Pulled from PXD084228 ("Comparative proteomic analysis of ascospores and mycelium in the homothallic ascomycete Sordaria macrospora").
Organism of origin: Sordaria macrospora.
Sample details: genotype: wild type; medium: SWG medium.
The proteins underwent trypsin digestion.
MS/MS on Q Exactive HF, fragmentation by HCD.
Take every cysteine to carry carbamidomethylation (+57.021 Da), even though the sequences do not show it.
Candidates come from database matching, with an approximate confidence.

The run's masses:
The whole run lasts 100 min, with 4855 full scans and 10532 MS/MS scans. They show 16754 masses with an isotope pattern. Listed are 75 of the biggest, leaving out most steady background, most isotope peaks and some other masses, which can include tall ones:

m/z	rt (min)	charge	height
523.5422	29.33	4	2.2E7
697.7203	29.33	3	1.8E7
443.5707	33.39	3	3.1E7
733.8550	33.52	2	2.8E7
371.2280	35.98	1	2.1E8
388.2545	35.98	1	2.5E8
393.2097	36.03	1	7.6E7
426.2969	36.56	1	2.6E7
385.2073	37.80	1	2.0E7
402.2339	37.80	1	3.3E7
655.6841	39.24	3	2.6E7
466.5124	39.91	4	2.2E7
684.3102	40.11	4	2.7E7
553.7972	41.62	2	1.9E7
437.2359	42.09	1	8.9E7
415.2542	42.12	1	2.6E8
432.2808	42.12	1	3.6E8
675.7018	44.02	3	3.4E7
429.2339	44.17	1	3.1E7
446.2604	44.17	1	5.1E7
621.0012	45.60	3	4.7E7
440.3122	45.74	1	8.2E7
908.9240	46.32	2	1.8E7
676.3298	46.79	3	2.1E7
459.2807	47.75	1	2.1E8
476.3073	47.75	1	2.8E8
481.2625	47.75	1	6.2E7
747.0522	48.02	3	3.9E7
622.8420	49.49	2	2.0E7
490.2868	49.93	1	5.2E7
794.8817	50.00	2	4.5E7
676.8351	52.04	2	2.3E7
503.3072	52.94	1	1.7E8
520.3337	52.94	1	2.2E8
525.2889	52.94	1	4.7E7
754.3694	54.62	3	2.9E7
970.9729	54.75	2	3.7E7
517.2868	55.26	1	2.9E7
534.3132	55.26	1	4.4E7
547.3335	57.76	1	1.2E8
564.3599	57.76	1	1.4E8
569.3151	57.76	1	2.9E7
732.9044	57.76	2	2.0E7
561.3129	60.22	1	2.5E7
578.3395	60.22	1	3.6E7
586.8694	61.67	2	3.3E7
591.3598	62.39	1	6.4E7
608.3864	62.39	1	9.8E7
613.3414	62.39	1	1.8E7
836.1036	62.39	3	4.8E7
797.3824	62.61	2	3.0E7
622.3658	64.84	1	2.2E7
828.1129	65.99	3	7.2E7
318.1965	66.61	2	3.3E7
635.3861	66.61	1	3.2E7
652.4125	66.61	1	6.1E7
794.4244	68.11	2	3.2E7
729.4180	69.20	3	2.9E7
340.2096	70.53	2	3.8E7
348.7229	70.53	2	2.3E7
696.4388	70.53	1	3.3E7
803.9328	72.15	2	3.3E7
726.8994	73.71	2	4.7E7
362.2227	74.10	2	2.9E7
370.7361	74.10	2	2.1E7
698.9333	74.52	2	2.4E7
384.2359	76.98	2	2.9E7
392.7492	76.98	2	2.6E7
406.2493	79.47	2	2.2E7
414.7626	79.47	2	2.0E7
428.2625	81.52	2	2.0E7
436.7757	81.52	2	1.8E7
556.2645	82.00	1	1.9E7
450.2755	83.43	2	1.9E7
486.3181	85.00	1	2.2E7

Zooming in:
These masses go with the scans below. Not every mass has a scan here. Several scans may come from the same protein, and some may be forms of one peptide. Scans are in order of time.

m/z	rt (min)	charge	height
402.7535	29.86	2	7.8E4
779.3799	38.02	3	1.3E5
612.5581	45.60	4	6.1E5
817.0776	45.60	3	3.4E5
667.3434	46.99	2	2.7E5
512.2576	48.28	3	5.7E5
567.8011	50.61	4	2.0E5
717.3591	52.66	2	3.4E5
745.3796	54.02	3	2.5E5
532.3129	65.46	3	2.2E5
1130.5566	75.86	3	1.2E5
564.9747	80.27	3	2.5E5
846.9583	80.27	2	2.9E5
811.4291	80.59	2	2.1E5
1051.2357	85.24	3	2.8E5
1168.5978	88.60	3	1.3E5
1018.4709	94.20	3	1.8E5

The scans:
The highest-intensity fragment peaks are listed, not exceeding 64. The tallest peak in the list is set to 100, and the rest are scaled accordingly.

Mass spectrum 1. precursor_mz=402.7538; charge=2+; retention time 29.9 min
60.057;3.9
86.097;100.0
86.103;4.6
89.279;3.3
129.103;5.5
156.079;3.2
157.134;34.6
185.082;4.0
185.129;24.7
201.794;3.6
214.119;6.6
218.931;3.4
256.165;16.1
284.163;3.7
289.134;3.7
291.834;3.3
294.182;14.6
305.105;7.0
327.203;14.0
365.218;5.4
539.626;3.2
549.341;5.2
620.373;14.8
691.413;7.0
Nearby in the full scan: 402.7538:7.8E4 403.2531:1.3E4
Rank 1: LAAALAFK 0.99
Source protein: Importin N-terminal domain-containing protein (SMACR_04482, A0A8S9A044)
Ions assigned: imm L/I (86.097); y1-H2O (129.103); a2 (157.134); b2 (185.129); AAA internal (214.119); b3 (256.165); y2 (294.182); b4 (327.203); y3 (365.218); y5 (549.341); y6 (620.373); y7 (691.413)

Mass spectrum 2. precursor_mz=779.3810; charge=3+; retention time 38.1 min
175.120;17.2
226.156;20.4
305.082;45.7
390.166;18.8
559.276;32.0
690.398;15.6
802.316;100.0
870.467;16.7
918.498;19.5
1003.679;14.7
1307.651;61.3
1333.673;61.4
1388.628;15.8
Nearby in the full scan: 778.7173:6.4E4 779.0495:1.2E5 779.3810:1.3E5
Rank 1: KGEDDAADPKPYEIDYAALPR as its M+2 isotope 0.90
Source protein: Uncharacterized protein (SMACR_02303, A0A8S8ZXE1)
Ions assigned: y1 (175.120); PK internal (226.156); PYE internal (390.166); y6 (690.398); b8 (802.316); y8 (918.498); y11 (1307.651)

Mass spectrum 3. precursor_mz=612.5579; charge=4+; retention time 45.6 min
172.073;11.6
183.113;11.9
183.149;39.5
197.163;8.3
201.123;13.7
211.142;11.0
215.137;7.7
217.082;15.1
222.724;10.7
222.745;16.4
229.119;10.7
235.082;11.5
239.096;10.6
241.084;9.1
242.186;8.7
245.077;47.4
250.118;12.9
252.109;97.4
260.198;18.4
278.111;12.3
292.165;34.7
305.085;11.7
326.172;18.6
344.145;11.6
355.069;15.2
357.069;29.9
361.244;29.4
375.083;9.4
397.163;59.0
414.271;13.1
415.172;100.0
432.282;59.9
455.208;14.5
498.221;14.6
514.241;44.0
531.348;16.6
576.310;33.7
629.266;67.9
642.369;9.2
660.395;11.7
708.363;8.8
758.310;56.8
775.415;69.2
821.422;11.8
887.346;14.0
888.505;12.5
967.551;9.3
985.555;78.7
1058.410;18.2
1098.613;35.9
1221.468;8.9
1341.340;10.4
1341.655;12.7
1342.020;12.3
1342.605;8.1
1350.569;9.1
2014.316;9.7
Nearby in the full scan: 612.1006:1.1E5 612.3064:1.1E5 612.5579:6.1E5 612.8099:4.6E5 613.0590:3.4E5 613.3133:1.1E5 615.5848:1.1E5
Rank 1: HNYVDEEGNYKLPLDEVATIK 0.99
Source protein: Importin N-terminal domain-containing protein (SMACR_04482, A0A8S9A044)
Ions assigned: GN internal (172.073); LP-CO internal (183.149); LD-CO internal (201.123); LP internal (211.142); TI internal (215.137); DE-CO internal (217.082); LD internal (229.119); b2-NH3 (235.082); y2-H2O (242.186); DE internal (245.077); NY-CO internal (250.118); b2 (252.109); y2 (260.198); NY internal (278.111); YK internal (292.165); PLD internal (326.172); VDE internal (344.145); y3 (361.244); b3-H2O (397.163); y4-H2O (414.271); b3 (415.172); y4 (432.282); b4 (514.241); y5 (531.348); b5 (629.266); y6 (660.395); b6 (758.310); y7 (775.415); b7 (887.346); y8 (888.505); y9-H2O (967.551); y9 (985.555); b9 (1058.410); b10 (1221.468)

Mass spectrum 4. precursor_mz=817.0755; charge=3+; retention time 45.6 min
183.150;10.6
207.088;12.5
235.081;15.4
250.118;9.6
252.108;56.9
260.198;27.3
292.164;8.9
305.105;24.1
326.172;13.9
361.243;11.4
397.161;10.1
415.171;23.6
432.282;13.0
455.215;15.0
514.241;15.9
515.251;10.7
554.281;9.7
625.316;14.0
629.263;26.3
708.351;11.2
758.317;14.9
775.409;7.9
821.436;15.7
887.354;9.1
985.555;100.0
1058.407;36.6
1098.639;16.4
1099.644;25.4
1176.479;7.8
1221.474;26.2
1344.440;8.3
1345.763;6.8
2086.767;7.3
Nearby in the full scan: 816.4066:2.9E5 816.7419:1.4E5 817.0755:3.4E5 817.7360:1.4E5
Rank 1: HNYVDEEGNYKLPLDEVATIK as its M+2 isotope 0.99
Source protein: Importin N-terminal domain-containing protein (SMACR_04482, A0A8S9A044)
Ions assigned: b2-NH3 (235.081); b2 (252.108); y2 (260.198); YK internal (292.164); PLD internal (326.172); y3 (361.243); b3-H2O (397.161); b3 (415.171); y4 (432.282); PLDE internal (455.215); b4 (514.241); PLDEV internal (554.281); PLDEVA internal (625.316); b5 (629.263); b6 (758.317); y7 (775.409); b7 (887.354); y9 (985.555); b9 (1058.407); y10 (1098.639); y10 13C (1099.644); b10 (1221.474)

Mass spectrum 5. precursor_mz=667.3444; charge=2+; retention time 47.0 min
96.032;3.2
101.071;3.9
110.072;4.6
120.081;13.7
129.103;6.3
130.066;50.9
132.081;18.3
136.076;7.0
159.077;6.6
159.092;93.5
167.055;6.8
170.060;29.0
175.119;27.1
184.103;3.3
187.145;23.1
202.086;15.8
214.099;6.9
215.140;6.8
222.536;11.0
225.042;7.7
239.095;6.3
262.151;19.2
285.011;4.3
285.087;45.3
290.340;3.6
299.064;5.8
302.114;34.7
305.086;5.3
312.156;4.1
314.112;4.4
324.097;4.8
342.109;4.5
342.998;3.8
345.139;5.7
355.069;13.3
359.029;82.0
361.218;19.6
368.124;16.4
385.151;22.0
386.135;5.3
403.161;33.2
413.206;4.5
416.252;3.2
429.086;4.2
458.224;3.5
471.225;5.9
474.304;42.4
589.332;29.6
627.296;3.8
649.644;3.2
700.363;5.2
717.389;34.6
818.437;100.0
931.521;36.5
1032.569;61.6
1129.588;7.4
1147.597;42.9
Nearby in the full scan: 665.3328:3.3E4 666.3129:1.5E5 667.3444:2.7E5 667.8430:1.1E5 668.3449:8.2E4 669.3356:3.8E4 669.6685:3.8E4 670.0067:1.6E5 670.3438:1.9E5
Rank 1: WDTLTQDLVSR 0.99
Source protein: Importin N-terminal domain-containing protein (SMACR_04482, A0A8S9A044)
Ions assigned: imm Q (101.071); imm W (159.092); y1 (175.119); TL-CO internal (187.145); TL internal (215.140); y2 (262.151); b2 (302.114); TQD internal (345.139); y3 (361.218); b3-H2O (385.151); b3 (403.161); LTQD internal (458.224); y4 (474.304); y5 (589.332); y6-NH3 (700.363); y6 (717.389); y7 (818.437); y8 (931.521); y9 (1032.569); y10-H2O (1129.588); y10 (1147.597)

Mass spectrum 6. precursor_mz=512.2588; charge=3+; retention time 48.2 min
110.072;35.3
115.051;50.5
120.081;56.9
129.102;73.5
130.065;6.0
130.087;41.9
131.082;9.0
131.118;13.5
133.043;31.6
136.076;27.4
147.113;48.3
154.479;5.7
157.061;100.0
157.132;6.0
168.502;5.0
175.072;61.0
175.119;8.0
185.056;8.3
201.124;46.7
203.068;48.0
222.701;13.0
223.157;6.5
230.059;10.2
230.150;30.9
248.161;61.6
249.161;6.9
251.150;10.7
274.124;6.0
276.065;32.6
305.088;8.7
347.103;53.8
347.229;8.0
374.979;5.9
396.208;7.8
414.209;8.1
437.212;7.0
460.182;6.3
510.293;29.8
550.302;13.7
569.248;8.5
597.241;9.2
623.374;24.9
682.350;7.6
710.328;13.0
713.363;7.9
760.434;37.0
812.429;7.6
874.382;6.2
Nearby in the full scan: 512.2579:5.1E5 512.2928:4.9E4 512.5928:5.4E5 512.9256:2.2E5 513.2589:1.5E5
Rank 1: SDICDALHLYVTK 0.99
Source protein: Importin N-terminal domain-containing protein (SMACR_04482, A0A8S9A044)
Ions assigned: imm H (110.072); y1-H2O (129.102); y1-NH3 (130.087); imm C(cam) (133.043); imm Y (136.076); y1 (147.113); a2 (175.072); b2-H2O (185.056); VT internal (201.124); b2 (203.068); LH-CO internal (223.157); y2-H2O (230.150); y2 (248.161); LH internal (251.150); IC internal (274.124); CD internal (276.065); CDA internal (347.103); y3 (347.229); DALH internal (437.212); y4 (510.293); y5 (623.374); y6 (760.434)

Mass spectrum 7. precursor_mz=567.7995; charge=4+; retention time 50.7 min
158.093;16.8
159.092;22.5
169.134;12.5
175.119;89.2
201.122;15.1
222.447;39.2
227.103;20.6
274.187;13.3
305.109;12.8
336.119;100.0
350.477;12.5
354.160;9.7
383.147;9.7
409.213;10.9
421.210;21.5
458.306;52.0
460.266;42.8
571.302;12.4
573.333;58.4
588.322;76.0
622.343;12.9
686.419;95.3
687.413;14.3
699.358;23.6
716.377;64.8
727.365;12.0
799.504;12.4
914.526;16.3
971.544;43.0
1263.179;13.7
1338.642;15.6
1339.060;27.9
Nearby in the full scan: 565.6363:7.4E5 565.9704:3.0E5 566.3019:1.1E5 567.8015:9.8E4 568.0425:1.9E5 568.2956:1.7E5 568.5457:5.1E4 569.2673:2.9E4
Rank 1: RPPRDEFPEITDVQQWVR 0.90
Source protein: Importin N-terminal domain-containing protein (SMACR_04482, A0A8S9A044)
Ions assigned: y1-NH3 (158.093); imm W (159.092); y1 (175.119); y2 (274.187); y3 (460.266); y4-NH3 (571.302); y4 (588.322); b5 (622.343); y5-NH3 (699.358); y5 (716.377); b12^2 (727.365)
Another precursor seems to contribute: YGDIIDIAVR [z=2] - b3 (336.119); y4 (458.306); y5 (573.333); y6 (686.419); y7 (799.504); y8 (914.526); y9 (971.544)

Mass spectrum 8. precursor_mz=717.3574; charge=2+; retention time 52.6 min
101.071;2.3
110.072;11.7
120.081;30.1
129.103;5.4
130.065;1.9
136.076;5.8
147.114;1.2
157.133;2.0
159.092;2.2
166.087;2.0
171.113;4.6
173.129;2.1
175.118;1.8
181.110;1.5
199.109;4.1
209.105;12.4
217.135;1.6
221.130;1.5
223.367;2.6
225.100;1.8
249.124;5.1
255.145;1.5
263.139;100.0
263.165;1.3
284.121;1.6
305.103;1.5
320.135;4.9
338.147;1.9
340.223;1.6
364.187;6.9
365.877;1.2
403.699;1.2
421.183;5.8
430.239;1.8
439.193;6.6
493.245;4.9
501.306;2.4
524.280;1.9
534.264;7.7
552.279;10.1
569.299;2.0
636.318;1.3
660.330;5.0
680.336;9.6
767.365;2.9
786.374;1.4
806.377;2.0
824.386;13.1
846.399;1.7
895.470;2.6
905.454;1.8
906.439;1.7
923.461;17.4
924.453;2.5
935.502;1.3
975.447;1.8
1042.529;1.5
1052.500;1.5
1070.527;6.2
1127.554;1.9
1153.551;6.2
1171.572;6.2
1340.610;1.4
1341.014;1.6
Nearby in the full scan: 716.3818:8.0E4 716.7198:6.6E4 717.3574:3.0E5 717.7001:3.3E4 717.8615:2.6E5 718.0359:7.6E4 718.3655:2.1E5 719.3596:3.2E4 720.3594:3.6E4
Rank 1: HAETIQSGVFTPF 0.99
Source protein: Importin N-terminal domain-containing protein (SMACR_04482, A0A8S9A044)
Ions assigned: imm Q (101.071); imm H (110.072); imm F (120.081); y1 (166.087); TP-CO internal (171.113); a2 (181.110); TP internal (199.109); b2 (209.105); FT-CO internal (221.130); FT internal (249.124); y2 (263.139); b3-H2O (320.135); b3 (338.147); y3 (364.187); b8-H2O^2 (403.699); b4-H2O (421.183); b4 (439.193); y4-H2O (493.245); a5 (524.280); b5-H2O (534.264); b5 (552.279); b6 (680.336); b7 (767.365); b8-H2O (806.377); b8 (824.386); b9-H2O (905.454); b9-NH3 (906.439); b9 (923.461); a10 (1042.529); b10 (1070.527); b11-H2O (1153.551); b11 (1171.572)

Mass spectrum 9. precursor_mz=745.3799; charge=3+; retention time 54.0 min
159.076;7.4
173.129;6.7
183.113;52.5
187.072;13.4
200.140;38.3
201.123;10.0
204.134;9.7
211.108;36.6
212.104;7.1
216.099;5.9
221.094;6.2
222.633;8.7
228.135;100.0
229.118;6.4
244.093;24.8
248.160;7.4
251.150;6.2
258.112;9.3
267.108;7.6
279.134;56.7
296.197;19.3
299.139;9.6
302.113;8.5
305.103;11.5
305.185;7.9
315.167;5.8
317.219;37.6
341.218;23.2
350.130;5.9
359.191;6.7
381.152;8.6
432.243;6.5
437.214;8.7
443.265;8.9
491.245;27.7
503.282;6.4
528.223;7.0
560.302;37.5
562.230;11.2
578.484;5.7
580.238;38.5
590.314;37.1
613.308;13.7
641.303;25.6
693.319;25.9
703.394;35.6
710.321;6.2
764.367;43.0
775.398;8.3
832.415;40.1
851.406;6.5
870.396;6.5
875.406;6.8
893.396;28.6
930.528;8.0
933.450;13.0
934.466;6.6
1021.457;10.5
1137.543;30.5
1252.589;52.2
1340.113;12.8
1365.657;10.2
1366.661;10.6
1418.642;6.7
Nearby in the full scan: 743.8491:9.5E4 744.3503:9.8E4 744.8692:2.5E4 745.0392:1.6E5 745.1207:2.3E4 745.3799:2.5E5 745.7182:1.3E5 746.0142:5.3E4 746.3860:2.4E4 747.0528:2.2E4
Rank 1: LNLFNEHLN[Deamidated]GFTGSQGADGLK as its M+1 isotope 0.75; else LNLFNEHLNGFTGSQGADGLK as its M+2 isotope 0.15
Source protein: Uncharacterized protein (SMACR_02303, A0A8S8ZXE1)
Ions assigned under the best match: TG internal (159.076); AD internal (187.072); a2 (200.140); LN[Deamidated]-CO internal (201.123); b2-NH3 (211.108); SQ internal (216.099); b2 (228.135); LN[Deamidated] internal (229.118); NE internal (244.093); HL internal (251.150); EH internal (267.108); y3 (317.219); b3 (341.218); NEH internal (381.152); y4 (432.243); y5 (503.282); FNEH internal (528.223); y6 (560.302); b14-H2O^2 (764.367); y8 (775.398); y9 (832.415); b7-NH3 (851.406); y10 (933.450); y12 (1137.543); y13 (1252.589); y14 (1365.657); y14 13C (1366.661)

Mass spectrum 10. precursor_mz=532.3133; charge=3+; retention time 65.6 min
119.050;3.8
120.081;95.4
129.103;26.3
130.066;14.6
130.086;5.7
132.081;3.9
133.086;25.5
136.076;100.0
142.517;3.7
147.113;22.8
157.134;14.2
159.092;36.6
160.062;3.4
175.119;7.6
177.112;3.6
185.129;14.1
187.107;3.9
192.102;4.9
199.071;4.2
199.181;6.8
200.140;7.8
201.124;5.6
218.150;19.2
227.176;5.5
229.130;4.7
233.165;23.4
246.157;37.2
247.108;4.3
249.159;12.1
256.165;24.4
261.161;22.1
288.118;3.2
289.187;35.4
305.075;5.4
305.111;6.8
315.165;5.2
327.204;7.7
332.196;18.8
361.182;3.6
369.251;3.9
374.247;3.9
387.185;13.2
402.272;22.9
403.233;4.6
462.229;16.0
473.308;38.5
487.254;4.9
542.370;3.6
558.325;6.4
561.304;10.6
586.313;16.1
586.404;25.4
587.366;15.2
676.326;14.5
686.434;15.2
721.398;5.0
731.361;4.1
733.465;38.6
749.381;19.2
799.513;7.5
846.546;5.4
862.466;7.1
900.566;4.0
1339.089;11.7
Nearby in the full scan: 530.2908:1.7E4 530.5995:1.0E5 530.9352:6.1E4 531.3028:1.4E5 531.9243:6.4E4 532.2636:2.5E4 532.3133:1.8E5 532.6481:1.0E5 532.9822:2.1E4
Rank 1: AKDTAVYLFLAIAAK 0.99
Source protein: Importin N-terminal domain-containing protein (SMACR_04482, A0A8S9A044)
Ions assigned: imm F (120.081); y1-H2O (129.103); y1-NH3 (130.086); imm Y (136.076); y1 (147.113); LA-CO internal (157.134); LA internal (185.129); b2 (200.140); y2-NH3 (201.124); y2 (218.150); LF-CO internal (233.165); AIA internal (256.165); LF internal (261.161); DTA internal (288.118); y3 (289.187); b3 (315.165); AIAA internal (327.204); FLA internal (332.196); LAIA internal (369.251); LFL internal (374.247); DTAV internal (387.185); y4 (402.272); y5 (473.308); b5 (487.254); a6 (558.325); b6 (586.313); y7 (733.465); b7 (749.381); y8 (846.546); b8 (862.466)

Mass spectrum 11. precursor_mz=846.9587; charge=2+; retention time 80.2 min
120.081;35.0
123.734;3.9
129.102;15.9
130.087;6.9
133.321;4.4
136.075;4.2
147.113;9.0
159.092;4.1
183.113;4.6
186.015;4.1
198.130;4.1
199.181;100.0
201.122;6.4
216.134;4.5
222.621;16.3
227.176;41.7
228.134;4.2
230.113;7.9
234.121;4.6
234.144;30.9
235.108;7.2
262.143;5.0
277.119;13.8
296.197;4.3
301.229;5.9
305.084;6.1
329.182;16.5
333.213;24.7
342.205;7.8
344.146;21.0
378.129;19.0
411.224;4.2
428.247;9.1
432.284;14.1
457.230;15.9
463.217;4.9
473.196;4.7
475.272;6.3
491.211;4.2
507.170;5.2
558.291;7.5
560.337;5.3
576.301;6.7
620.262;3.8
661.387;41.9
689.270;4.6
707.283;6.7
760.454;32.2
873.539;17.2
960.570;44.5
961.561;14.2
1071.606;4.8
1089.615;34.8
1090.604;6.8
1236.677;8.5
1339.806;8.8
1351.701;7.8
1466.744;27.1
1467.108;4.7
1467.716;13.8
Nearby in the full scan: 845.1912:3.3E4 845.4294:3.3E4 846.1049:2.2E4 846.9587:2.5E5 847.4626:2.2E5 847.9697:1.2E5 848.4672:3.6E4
Rank 1: LLDDFESLVTQVVSK 0.99
Source protein: Importin N-terminal domain-containing protein (SMACR_04482, A0A8S9A044)
Ions assigned: imm F (120.081); y1-H2O (129.102); y1-NH3 (130.087); y1 (147.113); SL-H2O internal (183.113); a2 (199.181); SL internal (201.122); y2-H2O (216.134); b2 (227.176); QV internal (228.134); TQ internal (230.113); y2 (234.144); FE internal (277.119); VTQ internal (329.182); y3 (333.213); b3 (342.205); LDD internal (344.146); DDF internal (378.129); VTQV internal (428.247); y4 (432.284); b4 (457.230); LDDF internal (491.211); DDFE internal (507.170); y5 (560.337); y6 (661.387); y7 (760.454); y8 (873.539); y9 (960.570); y10-H2O (1071.606); y10 (1089.615); y11 (1236.677); y12 (1351.701); y13 (1466.744)

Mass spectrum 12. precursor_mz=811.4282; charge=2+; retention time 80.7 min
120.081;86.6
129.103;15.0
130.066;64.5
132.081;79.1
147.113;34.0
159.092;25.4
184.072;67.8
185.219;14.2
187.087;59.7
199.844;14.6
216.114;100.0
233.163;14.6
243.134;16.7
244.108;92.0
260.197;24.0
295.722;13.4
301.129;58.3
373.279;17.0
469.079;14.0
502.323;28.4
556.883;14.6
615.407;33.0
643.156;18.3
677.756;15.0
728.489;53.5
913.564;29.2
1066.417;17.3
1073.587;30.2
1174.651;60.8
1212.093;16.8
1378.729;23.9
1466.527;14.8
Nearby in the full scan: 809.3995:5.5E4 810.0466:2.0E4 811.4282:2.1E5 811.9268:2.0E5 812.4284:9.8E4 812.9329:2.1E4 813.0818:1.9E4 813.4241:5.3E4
Rank 1: GWGFTCNALLELLK 0.99
Source protein: Importin N-terminal domain-containing protein (SMACR_04482, A0A8S9A044)
Ions assigned: imm F (120.081); y1-H2O (129.103); y1 (147.113); imm W (159.092); a2 (216.114); LE internal (243.134); b2 (244.108); y2 (260.197); b3 (301.129); y3 (373.279); y4 (502.323); y5 (615.407); y6 (728.489); y8 (913.564); y10 (1174.651); y12 (1378.729)

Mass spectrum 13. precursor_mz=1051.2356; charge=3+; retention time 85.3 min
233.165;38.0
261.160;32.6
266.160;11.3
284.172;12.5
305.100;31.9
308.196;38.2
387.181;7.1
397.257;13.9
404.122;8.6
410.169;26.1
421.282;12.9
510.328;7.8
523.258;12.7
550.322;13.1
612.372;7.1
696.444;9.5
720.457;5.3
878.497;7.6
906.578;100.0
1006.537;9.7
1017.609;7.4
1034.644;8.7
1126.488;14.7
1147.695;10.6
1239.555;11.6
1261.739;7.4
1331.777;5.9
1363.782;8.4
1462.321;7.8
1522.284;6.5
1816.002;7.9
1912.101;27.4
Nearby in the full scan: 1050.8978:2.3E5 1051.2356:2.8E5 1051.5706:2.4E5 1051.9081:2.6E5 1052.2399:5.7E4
Rank 1: IFFDLSCQDLPPIIETNLQPITVVLHK as its M+1 isotope 0.65; else IFFDLSCQDLPPIIETN[Deamidated]LQPITVVLHK 0.20
Source protein: Importin N-terminal domain-containing protein (SMACR_04482, A0A8S9A044)
Ions assigned under the best match: a2 (233.165); b2 (261.160); y2-H2O (266.160); y2 (284.172); LPP internal (308.196); y3 (397.257); CQD internal (404.122); FFD internal (410.169); LPPI internal (421.282); PITVV internal (510.328); b4 (523.258); PPIIE internal (550.322); y6 (696.444); y8 (906.578); y9-NH3 (1017.609); y9 (1034.644); b9 (1126.488); b10 (1239.555); y11 (1261.739); y17 (1912.101)

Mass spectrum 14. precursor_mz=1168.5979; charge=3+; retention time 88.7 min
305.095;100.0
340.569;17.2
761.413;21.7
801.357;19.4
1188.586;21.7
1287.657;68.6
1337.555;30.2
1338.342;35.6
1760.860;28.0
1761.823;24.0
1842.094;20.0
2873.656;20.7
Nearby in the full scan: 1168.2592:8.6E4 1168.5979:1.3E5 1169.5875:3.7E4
Rank 1: EQWGGAIYPLIQNLASPNYVVYTYAATTLER as its M+2 isotope 0.45; else EQWGGAIYPLIQN[Deamidated]LASPNYVVYTYAATTLER as its M+1 isotope 0.05
Source protein: Importin N-terminal domain-containing protein (SMACR_04482, A0A8S9A044), if the peptide is right
Ions assigned under the best match: y7 (761.413); y10 (1188.586); y11 (1287.657); y15 (1760.860)

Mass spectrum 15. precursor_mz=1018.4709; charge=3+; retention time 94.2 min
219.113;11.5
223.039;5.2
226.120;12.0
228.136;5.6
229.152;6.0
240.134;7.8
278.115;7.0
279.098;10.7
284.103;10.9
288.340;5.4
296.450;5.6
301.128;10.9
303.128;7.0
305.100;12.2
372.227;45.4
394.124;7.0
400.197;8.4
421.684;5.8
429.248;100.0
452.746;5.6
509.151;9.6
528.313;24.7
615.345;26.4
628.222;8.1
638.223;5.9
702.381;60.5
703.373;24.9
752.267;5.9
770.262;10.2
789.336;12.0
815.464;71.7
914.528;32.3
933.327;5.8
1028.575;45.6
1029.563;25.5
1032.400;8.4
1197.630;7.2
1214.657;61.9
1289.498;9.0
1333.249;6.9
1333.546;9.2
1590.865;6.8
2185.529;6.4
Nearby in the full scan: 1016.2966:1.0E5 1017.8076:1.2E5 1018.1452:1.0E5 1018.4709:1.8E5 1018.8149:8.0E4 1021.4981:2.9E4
Rank 1: YDDDFGGYVQEFTSN[Deamidated]VWNVLSSVGPQK as its M+1 isotope 0.45; else YDDDFGGYVQEFTSNVWNVLSSVGPQK as its M+2 isotope 0.40
Source protein: Importin N-terminal domain-containing protein (SMACR_04482, A0A8S9A044)
Ions assigned under the best match: PQ internal (226.120); VQ internal (228.136); GGY internal (278.115); b2 (279.098); WN internal (301.128); y3 (372.227); b3 (394.124); VWN internal (400.197); y4 (429.248); b4 (509.151); y5 (528.313); y6 (615.345); y7 (702.381); b7 (770.262); y8 (815.464); y9 (914.528); b8 (933.327); y10 (1028.575); b9 (1032.400); y11-NH3 (1197.630); y11 (1214.657); b11 (1289.498)

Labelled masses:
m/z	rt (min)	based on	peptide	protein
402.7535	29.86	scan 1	LAAALAFK	Importin N-terminal domain-containing protein (A0A8S9A044)
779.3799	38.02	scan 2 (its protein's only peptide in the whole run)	KGEDDAADPKPYEIDYAALPR as its M+2 isotope	Uncharacterized protein (A0A8S8ZXE1) (rests on one peptide)
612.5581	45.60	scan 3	HNYVDEEGNYKLPLDEVATIK	Importin N-terminal domain-containing protein (A0A8S9A044)
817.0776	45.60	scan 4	HNYVDEEGNYKLPLDEVATIK as its M+2 isotope	Importin N-terminal domain-containing protein (A0A8S9A044)
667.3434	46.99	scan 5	WDTLTQDLVSR	Importin N-terminal domain-containing protein (A0A8S9A044)
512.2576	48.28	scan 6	SDICDALHLYVTK	Importin N-terminal domain-containing protein (A0A8S9A044)
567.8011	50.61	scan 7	RPPRDEFPEITDVQQWVR	Importin N-terminal domain-containing protein (A0A8S9A044)
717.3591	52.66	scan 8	HAETIQSGVFTPF	Importin N-terminal domain-containing protein (A0A8S9A044)
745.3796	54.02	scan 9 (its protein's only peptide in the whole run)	LNLFNEHLN[Deamidated]GFTGSQGADGLK as its M+1 isotope (uncertain)	Uncharacterized protein (A0A8S8ZXE1) (rests on one peptide)
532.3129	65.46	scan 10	AKDTAVYLFLAIAAK	Importin N-terminal domain-containing protein (A0A8S9A044)
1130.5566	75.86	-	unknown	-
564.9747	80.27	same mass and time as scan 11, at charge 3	LLDDFESLVTQVVSK	Importin N-terminal domain-containing protein (A0A8S9A044)
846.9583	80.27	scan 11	LLDDFESLVTQVVSK	Importin N-terminal domain-containing protein (A0A8S9A044)
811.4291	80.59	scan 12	GWGFTCNALLELLK	Importin N-terminal domain-containing protein (A0A8S9A044)
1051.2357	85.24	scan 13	IFFDLSCQDLPPIIETNLQPITVVLHK as its M+1 isotope (uncertain)	Importin N-terminal domain-containing protein (A0A8S9A044)
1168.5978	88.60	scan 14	EQWGGAIYPLIQNLASPNYVVYTYAATTLER as its M+2 isotope (only a guess)	Importin N-terminal domain-containing protein (A0A8S9A044), if the peptide is right
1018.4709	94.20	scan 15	YDDDFGGYVQEFTSN[Deamidated]VWNVLSSVGPQK as its M+1 isotope (uncertain)	Importin N-terminal domain-containing protein (A0A8S9A044)

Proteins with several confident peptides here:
- Scans 1, 3, 4, 5, 6, 7, 8, 10, 11, 12, 13 and 15: 11 peptides of Importin N-terminal domain-containing protein (SMACR_04482, A0A8S9A044). These scans cover residues 56-63, 68-88, 122-132, 213-239, 263-302, 387-401, 416-430, 804-816, 858-871 and 907-924 of its 959 residues. Scan 14 may belong here too.
- Scans 2 and 9: 2 peptides of Uncharacterized protein (SMACR_02303, A0A8S8ZXE1). These scans cover residues 403-423 and 445-465 of its 789 residues.